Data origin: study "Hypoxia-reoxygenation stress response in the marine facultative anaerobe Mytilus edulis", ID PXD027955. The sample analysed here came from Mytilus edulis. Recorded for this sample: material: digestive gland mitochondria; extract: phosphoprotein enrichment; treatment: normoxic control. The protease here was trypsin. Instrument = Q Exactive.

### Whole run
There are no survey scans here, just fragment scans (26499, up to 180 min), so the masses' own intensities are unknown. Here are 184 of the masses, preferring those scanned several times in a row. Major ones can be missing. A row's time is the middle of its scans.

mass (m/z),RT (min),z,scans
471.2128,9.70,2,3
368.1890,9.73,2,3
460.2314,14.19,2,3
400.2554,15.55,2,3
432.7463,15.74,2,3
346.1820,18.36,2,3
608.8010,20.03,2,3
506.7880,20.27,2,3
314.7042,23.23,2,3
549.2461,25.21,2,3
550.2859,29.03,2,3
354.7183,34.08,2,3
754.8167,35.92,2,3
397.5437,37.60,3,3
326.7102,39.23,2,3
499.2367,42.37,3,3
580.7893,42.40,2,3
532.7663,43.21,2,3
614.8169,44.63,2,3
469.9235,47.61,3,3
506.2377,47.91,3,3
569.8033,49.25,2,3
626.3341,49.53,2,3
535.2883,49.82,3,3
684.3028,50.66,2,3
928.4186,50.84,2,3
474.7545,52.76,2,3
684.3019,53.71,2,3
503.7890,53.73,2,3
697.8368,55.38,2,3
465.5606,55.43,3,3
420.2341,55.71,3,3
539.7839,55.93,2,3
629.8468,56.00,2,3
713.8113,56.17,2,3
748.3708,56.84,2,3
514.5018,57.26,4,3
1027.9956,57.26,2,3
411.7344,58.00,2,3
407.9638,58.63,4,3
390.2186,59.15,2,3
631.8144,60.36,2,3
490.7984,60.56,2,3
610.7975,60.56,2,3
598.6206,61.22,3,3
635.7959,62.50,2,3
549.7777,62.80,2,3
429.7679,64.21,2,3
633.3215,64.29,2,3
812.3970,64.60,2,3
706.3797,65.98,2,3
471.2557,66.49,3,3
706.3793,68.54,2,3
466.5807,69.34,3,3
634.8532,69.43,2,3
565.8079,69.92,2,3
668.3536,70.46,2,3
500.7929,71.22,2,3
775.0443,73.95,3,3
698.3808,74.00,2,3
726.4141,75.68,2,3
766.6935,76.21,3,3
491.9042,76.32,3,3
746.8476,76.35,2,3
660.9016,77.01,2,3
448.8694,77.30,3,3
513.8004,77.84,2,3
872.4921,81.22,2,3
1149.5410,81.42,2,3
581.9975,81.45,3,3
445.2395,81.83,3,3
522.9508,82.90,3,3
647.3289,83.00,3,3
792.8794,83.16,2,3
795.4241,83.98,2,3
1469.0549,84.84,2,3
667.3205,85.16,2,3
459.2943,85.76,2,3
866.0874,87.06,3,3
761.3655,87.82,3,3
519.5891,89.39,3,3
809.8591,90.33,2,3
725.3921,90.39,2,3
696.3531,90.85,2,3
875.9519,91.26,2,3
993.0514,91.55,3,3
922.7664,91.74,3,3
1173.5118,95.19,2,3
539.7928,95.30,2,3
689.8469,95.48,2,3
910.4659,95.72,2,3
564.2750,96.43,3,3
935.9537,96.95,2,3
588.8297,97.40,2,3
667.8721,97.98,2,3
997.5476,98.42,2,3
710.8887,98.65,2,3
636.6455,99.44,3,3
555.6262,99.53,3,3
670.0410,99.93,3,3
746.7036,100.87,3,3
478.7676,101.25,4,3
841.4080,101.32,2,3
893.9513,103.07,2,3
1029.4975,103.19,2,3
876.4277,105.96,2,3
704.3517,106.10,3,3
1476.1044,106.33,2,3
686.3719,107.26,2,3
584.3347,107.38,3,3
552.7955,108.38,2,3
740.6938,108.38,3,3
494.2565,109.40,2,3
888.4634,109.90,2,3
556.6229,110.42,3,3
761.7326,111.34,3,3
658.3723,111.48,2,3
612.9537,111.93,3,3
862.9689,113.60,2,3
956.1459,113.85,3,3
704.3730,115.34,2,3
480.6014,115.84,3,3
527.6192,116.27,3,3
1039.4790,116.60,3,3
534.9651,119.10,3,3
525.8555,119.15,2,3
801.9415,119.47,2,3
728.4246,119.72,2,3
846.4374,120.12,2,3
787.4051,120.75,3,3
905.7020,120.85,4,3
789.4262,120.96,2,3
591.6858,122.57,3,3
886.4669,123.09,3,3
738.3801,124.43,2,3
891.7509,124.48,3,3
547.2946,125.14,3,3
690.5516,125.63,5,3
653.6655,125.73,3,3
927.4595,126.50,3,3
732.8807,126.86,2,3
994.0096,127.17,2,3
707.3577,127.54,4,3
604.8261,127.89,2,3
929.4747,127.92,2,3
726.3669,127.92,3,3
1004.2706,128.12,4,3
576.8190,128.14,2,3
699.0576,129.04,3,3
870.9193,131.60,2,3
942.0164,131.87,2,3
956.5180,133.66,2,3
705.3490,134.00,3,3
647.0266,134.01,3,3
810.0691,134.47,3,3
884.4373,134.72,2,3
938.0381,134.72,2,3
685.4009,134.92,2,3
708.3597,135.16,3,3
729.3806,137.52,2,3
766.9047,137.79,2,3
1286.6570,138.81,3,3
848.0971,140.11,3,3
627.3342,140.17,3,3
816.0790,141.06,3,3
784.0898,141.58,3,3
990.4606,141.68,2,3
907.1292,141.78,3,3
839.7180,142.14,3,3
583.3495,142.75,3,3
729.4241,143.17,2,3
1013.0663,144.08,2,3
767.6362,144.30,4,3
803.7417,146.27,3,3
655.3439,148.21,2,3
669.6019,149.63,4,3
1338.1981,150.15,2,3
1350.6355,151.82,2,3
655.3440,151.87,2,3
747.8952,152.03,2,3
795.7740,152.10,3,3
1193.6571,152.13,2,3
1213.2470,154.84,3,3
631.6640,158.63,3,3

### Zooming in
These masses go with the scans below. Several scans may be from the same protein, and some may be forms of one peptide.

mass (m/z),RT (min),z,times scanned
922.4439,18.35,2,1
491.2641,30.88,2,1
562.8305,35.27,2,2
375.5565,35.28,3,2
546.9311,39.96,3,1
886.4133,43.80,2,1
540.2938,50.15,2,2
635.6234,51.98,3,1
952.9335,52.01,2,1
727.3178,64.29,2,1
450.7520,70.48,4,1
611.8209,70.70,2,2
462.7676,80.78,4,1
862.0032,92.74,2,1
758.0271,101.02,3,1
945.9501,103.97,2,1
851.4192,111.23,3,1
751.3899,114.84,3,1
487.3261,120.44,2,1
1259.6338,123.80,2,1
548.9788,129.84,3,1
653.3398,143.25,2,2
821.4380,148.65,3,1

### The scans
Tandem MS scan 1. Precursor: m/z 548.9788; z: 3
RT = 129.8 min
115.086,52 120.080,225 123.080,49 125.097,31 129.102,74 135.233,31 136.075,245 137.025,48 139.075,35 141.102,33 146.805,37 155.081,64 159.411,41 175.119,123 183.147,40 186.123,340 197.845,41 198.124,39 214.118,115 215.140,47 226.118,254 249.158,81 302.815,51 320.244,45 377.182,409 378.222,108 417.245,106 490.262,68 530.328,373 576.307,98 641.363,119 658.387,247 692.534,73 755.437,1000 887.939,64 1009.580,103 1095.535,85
Explained peaks:
175.119  y(1)
417.245  y(3)
530.328  y(4)
658.387  y(5)
755.437  y(6)
378.222  y(6)++
214.118  b(2)
377.182  b(3)
490.262  b(4)
641.363  y(5)-NH3
186.123  a(2)
155.081  int(PG)
198.124  int(PQ-CO)
226.118  int(PQ)
120.080  F immonium
136.075  Y immonium
Assignment: NVYIFPGVPQLLER
Match confidence: good
Other possibilities: none close
From: FLAD1 (MEDL_49640, A0A8S3U0L2)

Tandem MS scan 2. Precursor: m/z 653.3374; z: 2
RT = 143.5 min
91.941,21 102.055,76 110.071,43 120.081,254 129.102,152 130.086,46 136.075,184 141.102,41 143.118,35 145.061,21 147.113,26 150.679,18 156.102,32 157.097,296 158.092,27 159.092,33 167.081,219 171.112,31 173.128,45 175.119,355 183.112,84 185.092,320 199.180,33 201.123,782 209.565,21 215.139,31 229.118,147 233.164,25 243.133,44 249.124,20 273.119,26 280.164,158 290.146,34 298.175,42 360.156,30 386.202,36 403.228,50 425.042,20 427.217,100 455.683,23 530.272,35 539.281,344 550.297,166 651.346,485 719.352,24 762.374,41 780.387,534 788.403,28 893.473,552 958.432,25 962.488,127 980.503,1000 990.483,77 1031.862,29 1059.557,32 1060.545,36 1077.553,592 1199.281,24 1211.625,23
Explained peaks:
175.119  y(1)
290.146  y(2)
403.228  y(3)
550.297  y(4)
651.346  y(5)
780.387  y(6)
893.473  y(7)
980.503  y(8)
1077.553  y(9)
539.281  y(9)++
229.118  b(2)
158.092  y(1)-NH3
273.119  y(2)-NH3
386.202  y(3)-NH3
762.374  y(6)-H2O
962.488  y(8)-H2O
530.272  y(9)-H2O++
201.123  a(2)
298.175  a(3)
157.097  int(PS-CO)
167.081  int(PS-H2O)
185.092  int(PS)
215.139  int(LE-CO)
243.133  int(LE)
249.124  int(TF)
427.217  int(PSLE)
102.055  E immonium
120.081  F immonium
Assignment: DLPSLETFLDR
Match confidence: firm
Other possibilities: none close
From: a variant or close relative of TXNDC5 (MEDL_68026, A0A8S3VG93)

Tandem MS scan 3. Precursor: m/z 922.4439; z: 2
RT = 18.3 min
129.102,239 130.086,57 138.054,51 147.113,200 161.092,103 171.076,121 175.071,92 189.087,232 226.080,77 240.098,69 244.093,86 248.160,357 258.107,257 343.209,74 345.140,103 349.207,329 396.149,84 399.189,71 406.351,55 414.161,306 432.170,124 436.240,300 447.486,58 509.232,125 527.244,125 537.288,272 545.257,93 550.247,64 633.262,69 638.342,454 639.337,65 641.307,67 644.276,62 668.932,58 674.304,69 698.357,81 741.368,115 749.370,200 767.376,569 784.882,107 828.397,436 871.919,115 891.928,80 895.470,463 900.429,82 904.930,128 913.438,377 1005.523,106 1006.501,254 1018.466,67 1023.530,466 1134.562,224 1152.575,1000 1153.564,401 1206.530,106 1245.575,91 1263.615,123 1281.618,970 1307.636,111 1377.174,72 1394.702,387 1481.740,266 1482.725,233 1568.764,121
Explained peaks:
147.113  y(1)
248.160  y(2)
349.207  y(3)
436.240  y(4)
537.288  y(5)
638.342  y(6)
767.376  y(7)
895.470  y(8)
1023.530  y(9)
1152.575  y(10)
1281.618  y(11)
641.307  y(11)++
1394.702  y(12)
1481.740  y(13)
741.368  y(13)++
1568.764  y(14)
784.882  y(14)++
828.397  y(15)++
871.919  y(16)++
189.087  b(2)
129.102  y(1)-H2O
130.086  y(1)-NH3
749.370  y(7)-H2O
1005.523  y(9)-H2O
1006.501  y(9)-NH3
1134.562  y(10)-H2O
1263.615  y(11)-H2O
171.076  b(2)-H2O
258.107  b(3)-H2O
345.140  b(4)-H2O
432.170  b(5)-H2O
545.257  b(6)-H2O
674.304  b(7)-H2O
161.092  a(2)
913.438  precursor-H2O++
175.071  int(SS)
Assignment: TSSSSLEEQKETTSTTK
Match confidence: firm
Other possibilities: none close
From: Uncharacterized protein (MEDL_68089, A0A8S3VFN7)

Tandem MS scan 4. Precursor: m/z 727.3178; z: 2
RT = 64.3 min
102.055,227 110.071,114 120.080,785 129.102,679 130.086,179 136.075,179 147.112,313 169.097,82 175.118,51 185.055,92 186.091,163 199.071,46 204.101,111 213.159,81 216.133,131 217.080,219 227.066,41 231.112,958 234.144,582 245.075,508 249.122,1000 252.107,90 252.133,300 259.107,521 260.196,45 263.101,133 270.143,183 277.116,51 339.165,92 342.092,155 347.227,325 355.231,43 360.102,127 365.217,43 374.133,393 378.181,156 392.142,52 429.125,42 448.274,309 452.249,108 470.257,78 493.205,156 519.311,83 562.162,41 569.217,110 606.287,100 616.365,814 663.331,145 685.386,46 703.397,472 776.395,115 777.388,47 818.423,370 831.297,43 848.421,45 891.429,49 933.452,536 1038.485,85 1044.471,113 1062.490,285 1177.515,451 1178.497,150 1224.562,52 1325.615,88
Explained peaks:
147.112  y(1)
234.144  y(2)
347.227  y(3)
448.274  y(4)
519.311  y(5)
616.365  y(6)
703.397  y(7)
818.423  y(8)
933.452  y(9)
1062.490  y(10)
1177.515  y(11)
277.116  b(2)
392.142  b(3)
129.102  y(1)-H2O
130.086  y(1)-NH3
216.133  y(2)-H2O
685.386  y(7)-H2O
1044.471  y(10)-H2O
259.107  b(2)-H2O
374.133  b(3)-H2O
102.055  a(1)
249.122  a(2)
169.097  int(PA)
217.080  int(DE-CO)
227.066  int(DE-H2O)
245.075  int(DE)
252.133  int(PAT-H2O)
263.101  int(FD)
270.143  int(PAT)
342.092  int(DED-H2O)
360.102  int(DED)
470.257  int(PATIS)
120.080  F immonium
Assignment: EFDEDDSPATISK
Match confidence: firm
Other possibilities: none close
From: TXNDC5 (MEDL_68026, A0A8S3VG93)
Probable co-eluting peptide: KTGQFDGIIDC[Carbamidomethyl]AK, charge 2, m/z 726.86; its peaks: y(3) 378.181, y(4) 493.205, y(5) 606.287, y(7) 776.395, y(9) 1038.485

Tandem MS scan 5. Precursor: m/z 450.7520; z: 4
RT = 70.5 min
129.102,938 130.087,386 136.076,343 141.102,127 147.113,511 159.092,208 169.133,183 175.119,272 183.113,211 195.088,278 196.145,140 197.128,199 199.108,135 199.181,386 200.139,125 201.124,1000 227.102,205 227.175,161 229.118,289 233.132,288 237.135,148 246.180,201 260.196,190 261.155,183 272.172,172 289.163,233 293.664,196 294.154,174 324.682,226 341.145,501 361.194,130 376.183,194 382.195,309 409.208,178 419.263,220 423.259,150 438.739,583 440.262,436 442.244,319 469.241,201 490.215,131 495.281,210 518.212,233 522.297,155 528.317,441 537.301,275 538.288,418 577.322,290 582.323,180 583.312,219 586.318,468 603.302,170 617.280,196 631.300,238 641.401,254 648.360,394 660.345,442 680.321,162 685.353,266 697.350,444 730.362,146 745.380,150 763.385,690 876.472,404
Explained peaks:
147.113  y(1)
246.180  y(2)
440.262  y(4)
577.322  y(5)
289.163  y(5)++
648.360  y(6)
324.682  y(6)++
763.385  y(7)
382.195  y(7)++
876.472  y(8)
438.739  y(8)++
495.281  y(9)++
229.118  b(2)
583.312  b(5)
697.350  b(6)
129.102  y(1)-H2O
130.087  y(1)-NH3
745.380  y(7)-H2O
680.321  b(6)-NH3
201.124  a(2)
294.154  int(GHV)
341.145  int(PEN)
469.241  int(KPEN)
Assignment: DLKPENILLDAHGHVK at M+1
Match confidence: firm
Other possibilities: none close
From: non-specific serine/threonine protein kinase (MEDL_7452, A0A8S3QA46)

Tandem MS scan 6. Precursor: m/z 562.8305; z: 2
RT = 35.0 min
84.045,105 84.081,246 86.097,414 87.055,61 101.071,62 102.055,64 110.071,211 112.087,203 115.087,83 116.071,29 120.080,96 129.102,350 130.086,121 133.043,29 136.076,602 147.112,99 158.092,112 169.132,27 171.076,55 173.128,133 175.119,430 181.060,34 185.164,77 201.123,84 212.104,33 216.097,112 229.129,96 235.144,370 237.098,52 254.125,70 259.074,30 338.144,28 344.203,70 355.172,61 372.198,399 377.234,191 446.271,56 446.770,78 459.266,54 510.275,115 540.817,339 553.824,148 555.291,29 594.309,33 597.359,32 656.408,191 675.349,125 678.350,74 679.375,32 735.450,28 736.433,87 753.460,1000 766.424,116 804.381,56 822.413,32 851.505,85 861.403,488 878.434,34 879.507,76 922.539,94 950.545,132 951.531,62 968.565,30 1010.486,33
Explained peaks:
175.119  y(1)
446.271  y(4)
656.408  y(6)
753.460  y(7)
377.234  y(7)++
216.097  b(2)
372.198  b(3)
766.424  b(7)
879.507  b(8)
950.545  b(9)
158.092  y(1)-NH3
229.129  y(2)-NH3
735.450  y(7)-H2O
736.433  y(7)-NH3
446.770  y(8)-NH3++
355.172  b(3)-NH3
344.203  a(3)
851.505  a(8)
922.539  a(9)
553.824  precursor-H2O++
173.128  int(LS-CO)
201.123  int(LS)
86.097  L/I immonium
87.055  N immonium
112.087  R-NH3 immonium
Assignment: TNRPPLSLAR
Match confidence: firm
Other possibilities: none close
From: RP-L18e (MEDL_7091, A0A8S3Q5A9)

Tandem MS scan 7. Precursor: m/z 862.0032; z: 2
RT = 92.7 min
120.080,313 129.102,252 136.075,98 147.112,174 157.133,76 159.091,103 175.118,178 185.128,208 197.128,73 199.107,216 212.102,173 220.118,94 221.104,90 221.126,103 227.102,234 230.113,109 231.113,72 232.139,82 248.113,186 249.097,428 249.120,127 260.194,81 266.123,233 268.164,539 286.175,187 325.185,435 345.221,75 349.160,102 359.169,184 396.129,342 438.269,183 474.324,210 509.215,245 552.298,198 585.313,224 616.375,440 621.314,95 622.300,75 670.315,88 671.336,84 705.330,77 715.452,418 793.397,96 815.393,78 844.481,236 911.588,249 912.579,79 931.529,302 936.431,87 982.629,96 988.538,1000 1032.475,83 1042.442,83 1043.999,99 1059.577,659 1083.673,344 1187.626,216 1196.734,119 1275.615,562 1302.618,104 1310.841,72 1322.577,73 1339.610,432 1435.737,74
Explained peaks:
147.112  y(1)
260.194  y(2)
474.324  y(4)
911.588  y(8)
982.629  y(9)
1083.673  y(10)
266.123  b(2)
129.102  y(1)-H2O
248.113  b(2)-H2O
249.097  b(2)-NH3
349.160  b(3)-CH4SO
396.129  b(3)-NH3
509.215  b(4)-NH3
621.314  b(5)-H2O
622.300  b(5)-NH3
793.397  b(7)-H2O
268.164  int(APV)
286.175  int(ITA)
325.185  int(PVQ)
438.269  int(PVQI)
Assignment: QHM[Oxidation]LITAPVQILTLK at M+1
Match confidence: firm
Other possibilities: none close
From: SEC63 (MEDL_59990, A0A8S3V030)

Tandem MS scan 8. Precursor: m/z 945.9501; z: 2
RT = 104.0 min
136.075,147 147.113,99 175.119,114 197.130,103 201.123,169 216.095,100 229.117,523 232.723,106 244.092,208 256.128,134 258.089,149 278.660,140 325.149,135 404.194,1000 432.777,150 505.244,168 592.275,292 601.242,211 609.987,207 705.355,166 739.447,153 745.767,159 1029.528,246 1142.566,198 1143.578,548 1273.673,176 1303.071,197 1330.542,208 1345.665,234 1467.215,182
Explained peaks:
147.113  y(1)
404.194  y(3)
505.244  y(4)
592.275  y(5)
705.355  y(6)
1029.528  y(10)
1143.578  y(11)
229.117  b(2)
601.242  b(5)
201.123  a(2)
216.095  int(DQ-CO)
244.092  int(DQ)
258.089  int(PC[Carbamidomethyl])
Assignment: DLDQEFNGPVALSTPC[Carbamidomethyl]K
Match confidence: firm
Other possibilities: none close
From: NBEA (MEDL_22140, A0A8S3RH47)

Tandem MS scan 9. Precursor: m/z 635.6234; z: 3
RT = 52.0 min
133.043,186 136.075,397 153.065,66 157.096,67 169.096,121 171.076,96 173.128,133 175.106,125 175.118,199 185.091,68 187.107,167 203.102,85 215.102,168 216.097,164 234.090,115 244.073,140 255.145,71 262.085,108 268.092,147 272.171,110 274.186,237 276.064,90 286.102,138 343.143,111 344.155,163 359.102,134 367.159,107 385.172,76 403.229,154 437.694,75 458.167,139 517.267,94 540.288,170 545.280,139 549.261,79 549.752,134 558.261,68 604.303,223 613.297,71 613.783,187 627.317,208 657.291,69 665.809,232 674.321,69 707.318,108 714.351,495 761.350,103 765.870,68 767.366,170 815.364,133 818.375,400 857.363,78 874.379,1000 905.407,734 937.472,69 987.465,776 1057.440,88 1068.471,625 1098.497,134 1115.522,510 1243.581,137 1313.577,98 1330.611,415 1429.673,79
Explained peaks:
175.118  y(1)
274.186  y(2)
403.229  y(3)
540.288  y(4)
627.317  y(5)
714.351  y(6)
874.379  y(7)
437.694  y(7)++
987.465  y(8)
1115.522  y(9)
558.261  y(9)++
1243.581  y(10)
1330.611  y(11)
665.809  y(11)++
1429.673  y(12)
765.870  y(13)++
215.102  b(2)
1098.497  y(9)-NH3
549.261  y(9)-H2O++
549.752  y(9)-NH3++
613.783  y(10)-NH3++
1313.577  y(11)-NH3
657.291  y(11)-NH3++
458.167  b(4)-H2O
187.107  a(2)
216.097  int(SQ)
234.090  int(C[Carbamidomethyl]T-CO)
244.073  int(C[Carbamidomethyl]T-H2O)
262.085  int(C[Carbamidomethyl]T)
276.064  int(DC[Carbamidomethyl])
344.155  int(SQQ)
133.043  C(cam) immonium
Assignment: VDC[Carbamidomethyl]TVSQQLC[Carbamidomethyl]SSHEVR
Match confidence: firm
Other possibilities: none close
From: TXNDC5 (MEDL_68026, A0A8S3VG93)

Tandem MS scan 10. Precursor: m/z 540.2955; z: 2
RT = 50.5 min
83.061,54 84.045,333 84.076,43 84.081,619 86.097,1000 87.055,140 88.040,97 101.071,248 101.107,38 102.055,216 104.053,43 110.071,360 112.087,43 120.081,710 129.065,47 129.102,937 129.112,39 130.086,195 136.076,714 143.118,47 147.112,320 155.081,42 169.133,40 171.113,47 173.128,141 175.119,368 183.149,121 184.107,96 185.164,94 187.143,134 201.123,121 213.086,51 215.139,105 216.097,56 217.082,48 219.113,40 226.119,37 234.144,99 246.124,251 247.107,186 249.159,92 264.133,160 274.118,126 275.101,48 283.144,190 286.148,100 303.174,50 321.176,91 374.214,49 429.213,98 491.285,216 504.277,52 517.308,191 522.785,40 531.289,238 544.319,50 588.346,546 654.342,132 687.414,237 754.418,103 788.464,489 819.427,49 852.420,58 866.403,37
Explained peaks:
175.119  y(1)
303.174  y(2)
517.308  y(4)
588.346  y(5)
687.414  y(6)
788.464  y(7)
286.148  y(2)-NH3
274.118  b(2)-H2O
275.101  b(2)-NH3
101.071  a(1)
264.133  a(2)
531.289  precursor-H2O++
84.045  Q-NH3 immonium
86.097  L/I immonium
112.087  R-NH3 immonium
129.112  R immonium
136.076  Y immonium
Assignment: QYTVATLQR
Match confidence: good
Other possibilities: none close
From: SDK (MEDL_56609, A0A8S3UKY4)

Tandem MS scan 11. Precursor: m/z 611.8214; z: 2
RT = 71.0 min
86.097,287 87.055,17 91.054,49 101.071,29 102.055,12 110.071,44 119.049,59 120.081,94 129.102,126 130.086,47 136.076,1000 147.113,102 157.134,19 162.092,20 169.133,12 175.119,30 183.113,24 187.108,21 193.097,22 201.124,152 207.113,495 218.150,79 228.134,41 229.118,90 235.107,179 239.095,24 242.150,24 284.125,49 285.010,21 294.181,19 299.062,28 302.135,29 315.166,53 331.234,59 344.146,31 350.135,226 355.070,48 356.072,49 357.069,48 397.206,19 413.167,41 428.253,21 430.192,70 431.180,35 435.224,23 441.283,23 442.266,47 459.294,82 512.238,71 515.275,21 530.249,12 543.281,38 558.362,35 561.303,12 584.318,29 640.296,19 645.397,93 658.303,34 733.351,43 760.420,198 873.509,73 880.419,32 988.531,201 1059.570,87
Explained peaks:
147.113  y(1)
218.150  y(2)
331.234  y(3)
459.294  y(4)
558.362  y(5)
645.397  y(6)
760.420  y(7)
873.509  y(8)
988.531  y(9)
1059.570  y(10)
235.107  b(2)
350.135  b(3)
129.102  y(1)-H2O
130.086  y(1)-NH3
201.124  y(2)-NH3
441.283  y(4)-H2O
442.266  y(4)-NH3
428.253  y(8)-H2O++
207.113  a(2)
187.108  int(SV)
228.134  int(VQ)
229.118  int(DI)
242.150  int(QI)
284.125  int(DSV-H2O)
302.135  int(DSV)
315.166  int(SVQ)
344.146  int(DID)
430.192  int(DSVQ)
431.180  int(DIDS)
86.097  L/I immonium
101.071  Q immonium
136.076  Y immonium
Assignment: YADIDSVQIAK
Match confidence: firm
Other possibilities: none close
From: TXNDC5 (MEDL_68026, A0A8S3VG93)

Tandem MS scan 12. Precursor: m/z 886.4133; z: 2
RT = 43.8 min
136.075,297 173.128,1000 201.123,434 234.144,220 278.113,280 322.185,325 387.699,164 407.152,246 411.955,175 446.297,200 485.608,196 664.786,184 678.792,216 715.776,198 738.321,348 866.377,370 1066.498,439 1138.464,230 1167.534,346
Explained peaks:
234.144  y(2)
738.321  y(7)
866.377  y(8)
1066.498  y(10)
1167.534  y(11)
201.123  b(2)
173.128  a(2)
Assignment: SLESSTTSIQNSSSESK
Match confidence: good
Other possibilities: none close
From: Protein FAM135A,Protein FAM135B (MEDL_55627, A0A8S3ULA9)

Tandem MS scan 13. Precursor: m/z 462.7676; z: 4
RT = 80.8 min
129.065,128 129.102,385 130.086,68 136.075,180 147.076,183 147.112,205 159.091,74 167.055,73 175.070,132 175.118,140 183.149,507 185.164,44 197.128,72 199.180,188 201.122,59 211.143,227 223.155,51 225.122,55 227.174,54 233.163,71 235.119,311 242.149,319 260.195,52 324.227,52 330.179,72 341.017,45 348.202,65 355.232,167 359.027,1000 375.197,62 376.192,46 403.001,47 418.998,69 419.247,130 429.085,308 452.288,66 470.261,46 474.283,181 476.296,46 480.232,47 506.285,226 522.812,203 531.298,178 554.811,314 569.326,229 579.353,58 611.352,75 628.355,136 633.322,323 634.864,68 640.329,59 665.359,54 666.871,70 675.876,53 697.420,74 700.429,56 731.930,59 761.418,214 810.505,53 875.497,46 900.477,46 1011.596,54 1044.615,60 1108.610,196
Explained peaks:
147.112  y(1)
260.195  y(2)
633.322  y(5)
761.418  y(6)
506.285  y(8)++
1108.610  y(9)
554.811  y(9)++
611.352  y(10)++
418.998  y(14)++++
175.070  b(2)
129.102  y(1)-H2O
130.086  y(1)-NH3
569.326  y(5)-CH4SO
697.420  y(6)-CH4SO
810.505  y(7)-CH4SO
474.283  y(8)-CH4SO++
1044.615  y(9)-CH4SO
522.812  y(9)-CH4SO++
579.353  y(10)-CH4SO++
666.871  y(11)-NH3++
147.076  a(2)
324.227  int(PLL)
348.202  int(LPH)
355.232  int(LLQ)
452.288  int(PLLQ)
476.296  int(PHIK)
419.247  y(14)++++ isotope
Assignment: SSPLLQLPHIKPEM[Oxidation]LK at M+1
Match confidence: good
Other possibilities: none close
From: SEC63 (MEDL_59990, A0A8S3V030)

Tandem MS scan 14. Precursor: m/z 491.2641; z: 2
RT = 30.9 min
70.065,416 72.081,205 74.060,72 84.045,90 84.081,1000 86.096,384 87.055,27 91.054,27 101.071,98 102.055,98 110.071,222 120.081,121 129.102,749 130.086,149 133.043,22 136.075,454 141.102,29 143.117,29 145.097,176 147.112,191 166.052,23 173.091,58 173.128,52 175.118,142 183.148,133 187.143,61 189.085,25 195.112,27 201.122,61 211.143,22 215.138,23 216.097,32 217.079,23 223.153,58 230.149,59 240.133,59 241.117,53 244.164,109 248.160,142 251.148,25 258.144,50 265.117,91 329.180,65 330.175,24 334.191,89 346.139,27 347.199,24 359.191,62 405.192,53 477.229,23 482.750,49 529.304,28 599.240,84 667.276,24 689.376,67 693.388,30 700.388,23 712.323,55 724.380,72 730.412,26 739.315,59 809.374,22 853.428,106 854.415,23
Explained peaks:
147.112  y(1)
248.160  y(2)
724.380  y(6)
853.428  y(7)
258.144  b(2)
129.102  y(1)-H2O
130.086  y(1)-NH3
359.191  y(3)-H2O
240.133  b(2)-H2O
241.117  b(2)-NH3
230.149  a(2)
482.750  precursor-NH3++
74.060  T immonium
84.045  E-H2O immonium
84.081  K-NH3 immonium
86.096  L/I immonium
102.055  E immonium
120.081  F immonium
Assignment: KEFSIETK
Match confidence: firm
Other possibilities: none close
From: SEC63 (MEDL_59990, A0A8S3V030)

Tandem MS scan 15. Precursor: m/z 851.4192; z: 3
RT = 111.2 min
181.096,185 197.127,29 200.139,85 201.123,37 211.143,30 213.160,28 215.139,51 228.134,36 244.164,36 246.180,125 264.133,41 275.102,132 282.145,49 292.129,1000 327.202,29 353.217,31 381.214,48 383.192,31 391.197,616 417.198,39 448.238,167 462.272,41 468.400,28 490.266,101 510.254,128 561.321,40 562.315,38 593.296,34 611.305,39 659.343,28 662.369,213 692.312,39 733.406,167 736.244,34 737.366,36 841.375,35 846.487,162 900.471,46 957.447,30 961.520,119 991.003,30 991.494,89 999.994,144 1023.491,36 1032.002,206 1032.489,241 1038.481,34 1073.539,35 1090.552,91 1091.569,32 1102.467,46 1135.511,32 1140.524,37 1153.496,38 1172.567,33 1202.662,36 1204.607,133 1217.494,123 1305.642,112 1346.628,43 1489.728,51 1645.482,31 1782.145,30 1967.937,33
Explained peaks:
246.180  y(2)
448.238  y(4)
561.321  y(5)
662.369  y(6)
733.406  y(7)
846.487  y(8)
961.520  y(9)
1090.552  y(10)
1204.607  y(11)
1305.642  y(12)
1032.002  y(19)++
292.129  b(2)
391.197  b(3)
490.266  b(4)
1073.539  y(10)-NH3
1489.728  y(14)-CH4SO
999.994  y(19)-CH4SO++
1023.491  y(19)-NH3++
275.102  b(2)-NH3
264.133  a(2)
462.272  a(4)
197.127  int(VP)
200.139  int(QV-CO)
201.123  int(LS)
215.139  int(TL)
228.134  int(QV)
282.145  int(PPS)
327.202  int(QVV)
381.214  int(VPPS)
417.198  int(SVET)
510.254  int(PPSVE)
611.305  int(PPSVET)
Assignment: YQVVPPSVETM[Oxidation]TNEDLATLSDVK
Match confidence: firm
Other possibilities: none close
From: Calcium uniporter protein (MEDL_48764, A0A8S3TRA9)

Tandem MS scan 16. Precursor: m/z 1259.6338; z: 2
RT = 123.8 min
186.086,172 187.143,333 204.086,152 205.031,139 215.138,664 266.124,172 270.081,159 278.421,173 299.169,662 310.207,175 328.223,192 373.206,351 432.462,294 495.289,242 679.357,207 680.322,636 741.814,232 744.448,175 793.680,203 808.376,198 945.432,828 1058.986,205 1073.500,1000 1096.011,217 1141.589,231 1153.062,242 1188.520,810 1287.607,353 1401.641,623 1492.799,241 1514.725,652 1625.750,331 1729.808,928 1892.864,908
Explained peaks:
680.322  y(5)
808.376  y(6)
945.432  y(7)
1073.500  y(8)
1188.520  y(9)
1287.607  y(10)
1401.641  y(11)
1514.725  y(12)
1729.808  y(14)
1892.864  y(15)
1096.011  y(18)++
215.138  b(2)
328.223  b(3)
1625.750  y(13)-NH3
1058.986  y(17)-NH3++
310.207  b(3)-H2O
495.289  b(5)-H2O
187.143  a(2)
186.086  int(GQ)
266.124  int(QH)
299.169  int(IGQ)
Assignment: TLIGQLYSQLNVDQHQFEQEK
Match confidence: firm
Other possibilities: none close
From: Calcium uniporter protein (MEDL_48764, A0A8S3TRA9)

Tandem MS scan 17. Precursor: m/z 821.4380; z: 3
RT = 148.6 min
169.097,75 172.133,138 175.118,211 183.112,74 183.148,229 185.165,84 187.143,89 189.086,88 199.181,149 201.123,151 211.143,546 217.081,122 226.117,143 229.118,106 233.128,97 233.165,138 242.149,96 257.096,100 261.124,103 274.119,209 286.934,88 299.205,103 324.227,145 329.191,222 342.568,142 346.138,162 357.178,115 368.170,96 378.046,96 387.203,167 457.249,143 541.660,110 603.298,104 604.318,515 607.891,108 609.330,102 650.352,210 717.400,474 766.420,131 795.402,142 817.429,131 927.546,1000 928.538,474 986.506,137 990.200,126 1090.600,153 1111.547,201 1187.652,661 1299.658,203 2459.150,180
Explained peaks:
175.118  y(1)
329.191  y(3)
457.249  y(4)
604.318  y(5)
717.400  y(6)
1090.600  y(9)
1187.652  y(10)
274.119  b(2)
387.203  b(3)
795.402  y(14)-NH3++
183.148  int(PL-CO)
201.123  int(ID-CO)
211.143  int(PL)
226.117  int(QP)
229.118  int(ID)
233.128  int(PY-CO)
242.149  int(AGL)
261.124  int(PY)
324.227  int(PLL)
357.178  int(IDAG)
Assignment: LC[Carbamidomethyl]LIDAGLAFNSPYPLLFQPGR
Match confidence: good
Other possibilities: none close
From: PLA2G4 (MEDL_37667, A0A8S3SXU8)

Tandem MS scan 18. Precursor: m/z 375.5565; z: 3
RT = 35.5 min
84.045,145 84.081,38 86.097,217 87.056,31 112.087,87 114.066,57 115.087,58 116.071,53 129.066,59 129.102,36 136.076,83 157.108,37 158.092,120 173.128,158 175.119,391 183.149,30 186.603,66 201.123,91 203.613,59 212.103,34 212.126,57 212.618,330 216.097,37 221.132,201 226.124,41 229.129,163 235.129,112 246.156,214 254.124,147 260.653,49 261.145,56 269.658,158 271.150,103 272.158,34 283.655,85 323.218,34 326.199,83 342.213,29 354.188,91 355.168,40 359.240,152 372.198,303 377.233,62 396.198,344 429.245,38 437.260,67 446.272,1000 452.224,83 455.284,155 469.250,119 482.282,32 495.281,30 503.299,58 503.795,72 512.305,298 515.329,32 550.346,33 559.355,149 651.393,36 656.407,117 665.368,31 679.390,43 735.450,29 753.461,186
The same neutral mass as scan 6, at another charge. Recurring here: that scan's b(2), b(3), y(1), y(4), y(6), y(7) and y(7)++.
Explained peaks:
175.119  y(1)
246.156  y(2)
359.240  y(3)
446.272  y(4)
559.355  y(5)
656.407  y(6)
753.461  y(7)
377.233  y(7)++
455.284  y(8)++
512.305  y(9)++
216.097  b(2)
372.198  b(3)
186.603  b(3)++
469.250  b(4)
235.129  b(4)++
283.655  b(5)++
679.390  b(6)
157.108  y(1)-H2O
158.092  y(1)-NH3
229.129  y(2)-NH3
342.213  y(3)-NH3
429.245  y(4)-NH3
735.450  y(7)-H2O
503.299  y(9)-H2O++
503.795  y(9)-NH3++
354.188  b(3)-H2O
355.168  b(3)-NH3
452.224  b(4)-NH3
226.124  b(4)-H2O++
651.393  a(6)
173.128  int(LS-CO)
201.123  int(LS)
271.150  int(NR)
272.158  int(SLA)
86.097  L/I immonium
87.056  N immonium
112.087  R-NH3 immonium
Assignment: TNRPPLSLAR
Match confidence: firm
Other possibilities: none close
From: RP-L18e (MEDL_7091, A0A8S3Q5A9)

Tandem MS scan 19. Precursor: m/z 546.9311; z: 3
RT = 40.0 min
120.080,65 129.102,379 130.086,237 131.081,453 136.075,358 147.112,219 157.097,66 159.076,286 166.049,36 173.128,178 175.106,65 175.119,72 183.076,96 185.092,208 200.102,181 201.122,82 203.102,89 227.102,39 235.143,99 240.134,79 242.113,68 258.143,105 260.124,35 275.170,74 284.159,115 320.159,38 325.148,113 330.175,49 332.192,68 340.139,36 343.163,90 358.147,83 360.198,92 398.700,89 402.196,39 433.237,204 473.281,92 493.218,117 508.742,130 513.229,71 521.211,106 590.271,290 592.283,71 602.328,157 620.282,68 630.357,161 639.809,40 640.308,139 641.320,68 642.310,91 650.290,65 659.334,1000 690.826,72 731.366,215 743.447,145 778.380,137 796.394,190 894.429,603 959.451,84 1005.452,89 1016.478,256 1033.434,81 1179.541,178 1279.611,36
Explained peaks:
147.112  y(1)
275.170  y(2)
332.192  y(3)
433.237  y(4)
659.334  y(6)
796.394  y(7)
398.700  y(7)++
959.451  y(8)
1016.478  y(9)
508.742  y(9)++
1179.541  y(10)
590.271  y(10)++
639.809  y(11)++
159.076  b(2)
260.124  b(3)
129.102  y(1)-H2O
130.086  y(1)-NH3
258.143  y(2)-NH3
641.320  y(6)-H2O
642.310  y(6)-NH3
778.380  y(7)-H2O
242.113  b(3)-H2O
343.163  b(4)-H2O
131.081  a(2)
173.128  int(TV-CO)
175.106  int(TT-CO)
185.092  int(TT-H2O)
201.122  int(TV)
203.102  int(TT)
227.102  int(PE)
320.159  int(VYG)
358.147  int(GYH)
513.229  int(PETGQ)
521.211  int(YGYH)
136.075  Y immonium
Assignment: SATTVYGYHPETGQK
Match confidence: firm
Other possibilities: none close
From: FLAD1 (MEDL_49640, A0A8S3U0L2)

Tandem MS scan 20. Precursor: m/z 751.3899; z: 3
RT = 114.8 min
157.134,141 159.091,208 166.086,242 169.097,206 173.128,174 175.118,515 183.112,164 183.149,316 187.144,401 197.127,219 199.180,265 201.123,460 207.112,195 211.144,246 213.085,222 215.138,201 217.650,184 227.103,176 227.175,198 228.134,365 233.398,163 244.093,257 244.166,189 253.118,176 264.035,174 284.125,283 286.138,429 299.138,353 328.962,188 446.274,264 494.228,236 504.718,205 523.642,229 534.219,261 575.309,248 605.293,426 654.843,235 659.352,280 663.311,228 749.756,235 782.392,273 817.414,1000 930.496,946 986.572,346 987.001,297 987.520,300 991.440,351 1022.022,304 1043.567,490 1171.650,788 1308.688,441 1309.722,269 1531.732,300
Explained peaks:
175.118  y(1)
446.274  y(4)
575.309  y(5)
817.414  y(7)
930.496  y(8)
1043.567  y(9)
1171.650  y(10)
1308.688  y(11)
654.843  y(11)++
211.144  b(2)
605.293  b(11)++
183.149  a(2)
284.125  int(PAD)
Assignment: LPADEAAYLHQIINQESALR
Match confidence: good
Other possibilities: none close
From: C1q domain-containing protein (MEDL_64537, A0A8S3V577)

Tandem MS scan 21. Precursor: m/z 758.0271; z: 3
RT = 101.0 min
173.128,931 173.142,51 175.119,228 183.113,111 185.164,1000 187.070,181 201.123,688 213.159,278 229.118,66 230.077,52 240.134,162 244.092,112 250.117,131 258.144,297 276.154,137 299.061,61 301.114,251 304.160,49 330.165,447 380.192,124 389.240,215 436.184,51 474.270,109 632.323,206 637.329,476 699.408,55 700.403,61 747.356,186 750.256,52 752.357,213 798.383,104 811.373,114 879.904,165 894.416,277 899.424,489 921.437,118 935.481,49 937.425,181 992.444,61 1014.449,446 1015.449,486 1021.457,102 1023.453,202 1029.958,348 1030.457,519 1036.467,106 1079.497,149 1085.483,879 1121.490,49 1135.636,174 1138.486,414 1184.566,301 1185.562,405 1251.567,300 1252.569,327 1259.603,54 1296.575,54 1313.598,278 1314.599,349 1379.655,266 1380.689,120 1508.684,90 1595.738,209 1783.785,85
Explained peaks:
276.154  y(2)
389.240  y(3)
632.323  y(5)
747.356  y(6)
894.416  y(7)
1023.453  y(8)
1138.486  y(9)
1251.567  y(10)
1379.655  y(11)
1595.738  y(13)
879.904  y(14)++
1029.958  y(17)++
1079.497  y(18)++
213.159  b(2)
258.144  y(2)-H2O
992.444  y(16)-H2O++
811.373  b(14)-H2O++
185.164  a(2)
301.114  int(GEN)
1030.457  y(17)++ isotope
1252.569  y(10) isotope
Assignment: LVGENYSEKLDEFDNELEK at M+1
Match confidence: good
Other possibilities: none close
From: TDRD1_4_6_7 (MEDL_51101, A0A8S3TYJ0)

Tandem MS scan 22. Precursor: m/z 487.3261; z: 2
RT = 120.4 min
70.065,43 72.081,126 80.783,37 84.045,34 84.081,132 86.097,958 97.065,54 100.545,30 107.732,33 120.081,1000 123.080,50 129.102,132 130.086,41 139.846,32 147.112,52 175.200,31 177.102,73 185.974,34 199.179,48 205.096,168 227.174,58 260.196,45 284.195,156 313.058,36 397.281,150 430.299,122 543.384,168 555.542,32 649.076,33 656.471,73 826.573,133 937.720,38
Explained peaks:
147.112  y(1)
260.196  y(2)
430.299  y(4)
543.384  y(5)
656.471  y(6)
826.573  y(8)
205.096  b(2)
129.102  y(1)-H2O
130.086  y(1)-NH3
177.102  a(2)
199.179  int(LL-CO)
227.174  int(LL)
284.195  int(GLL)
397.281  int(GLLI)
84.081  K-NH3 immonium
86.097  L/I immonium
120.081  F immonium
Assignment: FGLLIGLIK
Match confidence: firm
Other possibilities: none close
From: NBEA (MEDL_22140, A0A8S3RH47)

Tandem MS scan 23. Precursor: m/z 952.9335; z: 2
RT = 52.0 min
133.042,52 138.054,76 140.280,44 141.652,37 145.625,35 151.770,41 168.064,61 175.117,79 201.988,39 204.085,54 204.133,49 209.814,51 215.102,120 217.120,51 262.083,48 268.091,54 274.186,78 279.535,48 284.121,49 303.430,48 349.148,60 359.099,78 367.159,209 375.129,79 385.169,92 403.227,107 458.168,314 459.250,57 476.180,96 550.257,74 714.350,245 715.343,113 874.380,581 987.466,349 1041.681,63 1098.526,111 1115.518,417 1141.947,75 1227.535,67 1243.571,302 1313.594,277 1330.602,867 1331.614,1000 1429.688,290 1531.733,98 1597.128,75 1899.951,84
Same neutral mass as scan 9, in a different charge state and at about the same time. Shared peaks include that scan's y(3), y(6), y(7), y(8), y(9), y(10), y(11) and y(12).
Explained peaks:
175.117  y(1)
274.186  y(2)
403.227  y(3)
714.350  y(6)
874.380  y(7)
987.466  y(8)
1115.518  y(9)
1243.571  y(10)
1330.602  y(11)
1429.688  y(12)
715.343  y(12)++
215.102  b(2)
375.129  b(3)
476.180  b(4)
1313.594  y(11)-NH3
458.168  b(4)-H2O
262.083  int(C[Carbamidomethyl]T)
133.042  C(cam) immonium
1331.614  y(11) isotope
Assignment: VDC[Carbamidomethyl]TVSQQLC[Carbamidomethyl]SSHEVR
Match confidence: firm
Other possibilities: none close
From: TXNDC5 (MEDL_68026, A0A8S3VG93)

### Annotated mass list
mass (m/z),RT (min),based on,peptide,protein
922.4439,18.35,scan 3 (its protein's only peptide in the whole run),TSSSSLEEQKETTSTTK,Uncharacterized protein (A0A8S3VFN7) (rests on one peptide)
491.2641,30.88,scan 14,KEFSIETK,SEC63 (A0A8S3V030)
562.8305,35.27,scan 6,TNRPPLSLAR,RP-L18e (A0A8S3Q5A9)
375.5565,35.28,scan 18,TNRPPLSLAR,RP-L18e (A0A8S3Q5A9)
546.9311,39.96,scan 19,SATTVYGYHPETGQK,FLAD1 (A0A8S3U0L2)
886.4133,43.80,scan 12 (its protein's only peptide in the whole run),SLESSTTSIQNSSSESK,"Protein FAM135A,Protein FAM135B (A0A8S3ULA9) (rests on one peptide)"
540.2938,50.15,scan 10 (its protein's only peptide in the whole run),QYTVATLQR,SDK (A0A8S3UKY4) (rests on one peptide)
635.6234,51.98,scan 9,VDC[Carbamidomethyl]TVSQQLC[Carbamidomethyl]SSHEVR,TXNDC5 (A0A8S3VG93)
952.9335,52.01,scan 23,VDC[Carbamidomethyl]TVSQQLC[Carbamidomethyl]SSHEVR,TXNDC5 (A0A8S3VG93)
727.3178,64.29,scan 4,EFDEDDSPATISK,TXNDC5 (A0A8S3VG93)
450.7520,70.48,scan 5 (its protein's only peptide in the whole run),DLKPENILLDAHGHVK at M+1,non-specific serine/threonine protein kinase (A0A8S3QA46) (rests on one peptide)
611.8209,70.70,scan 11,YADIDSVQIAK,TXNDC5 (A0A8S3VG93)
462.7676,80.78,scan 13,SSPLLQLPHIKPEM[Oxidation]LK at M+1,SEC63 (A0A8S3V030)
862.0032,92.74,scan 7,QHM[Oxidation]LITAPVQILTLK at M+1,SEC63 (A0A8S3V030)
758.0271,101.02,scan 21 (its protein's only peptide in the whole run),LVGENYSEKLDEFDNELEK at M+1,TDRD1_4_6_7 (A0A8S3TYJ0) (rests on one peptide)
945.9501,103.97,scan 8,DLDQEFNGPVALSTPC[Carbamidomethyl]K,NBEA (A0A8S3RH47)
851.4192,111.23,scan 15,YQVVPPSVETM[Oxidation]TNEDLATLSDVK,Calcium uniporter protein (A0A8S3TRA9)
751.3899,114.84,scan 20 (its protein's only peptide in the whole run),LPADEAAYLHQIINQESALR,C1q domain-containing protein (A0A8S3V577) (rests on one peptide)
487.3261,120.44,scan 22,FGLLIGLIK,NBEA (A0A8S3RH47)
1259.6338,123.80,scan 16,TLIGQLYSQLNVDQHQFEQEK,Calcium uniporter protein (A0A8S3TRA9)
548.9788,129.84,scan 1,NVYIFPGVPQLLER,FLAD1 (A0A8S3U0L2)
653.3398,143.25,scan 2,DLPSLETFLDR,a variant or close relative of TXNDC5 (A0A8S3VG93)
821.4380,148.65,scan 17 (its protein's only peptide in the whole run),LC[Carbamidomethyl]LIDAGLAFNSPYPLLFQPGR,PLA2G4 (A0A8S3SXU8) (rests on one peptide)

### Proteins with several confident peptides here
- Scans 1 and 19: 2 peptides of FLAD1 (MEDL_49640, A0A8S3U0L2). These scans cover residues 127-141 and 151-164 of its 298 residues.
- Scans 2, 4, 9, 11 and 23: 4 peptides of TXNDC5 (MEDL_68026, A0A8S3VG93) or of its close relatives.
- Scans 7, 13 and 14: 3 peptides of SEC63 (MEDL_59990, A0A8S3V030). These scans cover residues 389-404, 635-642 and 671-685 of its 765 residues.
- Scans 8 and 22: 2 peptides of NBEA (MEDL_22140, A0A8S3RH47). These scans cover residues 31-39 and 1766-1782 of its 1861 residues.
- Scans 15 and 16: 2 peptides of Calcium uniporter protein (MEDL_48764, A0A8S3TRA9). These scans cover residues 32-75 of its 227 residues.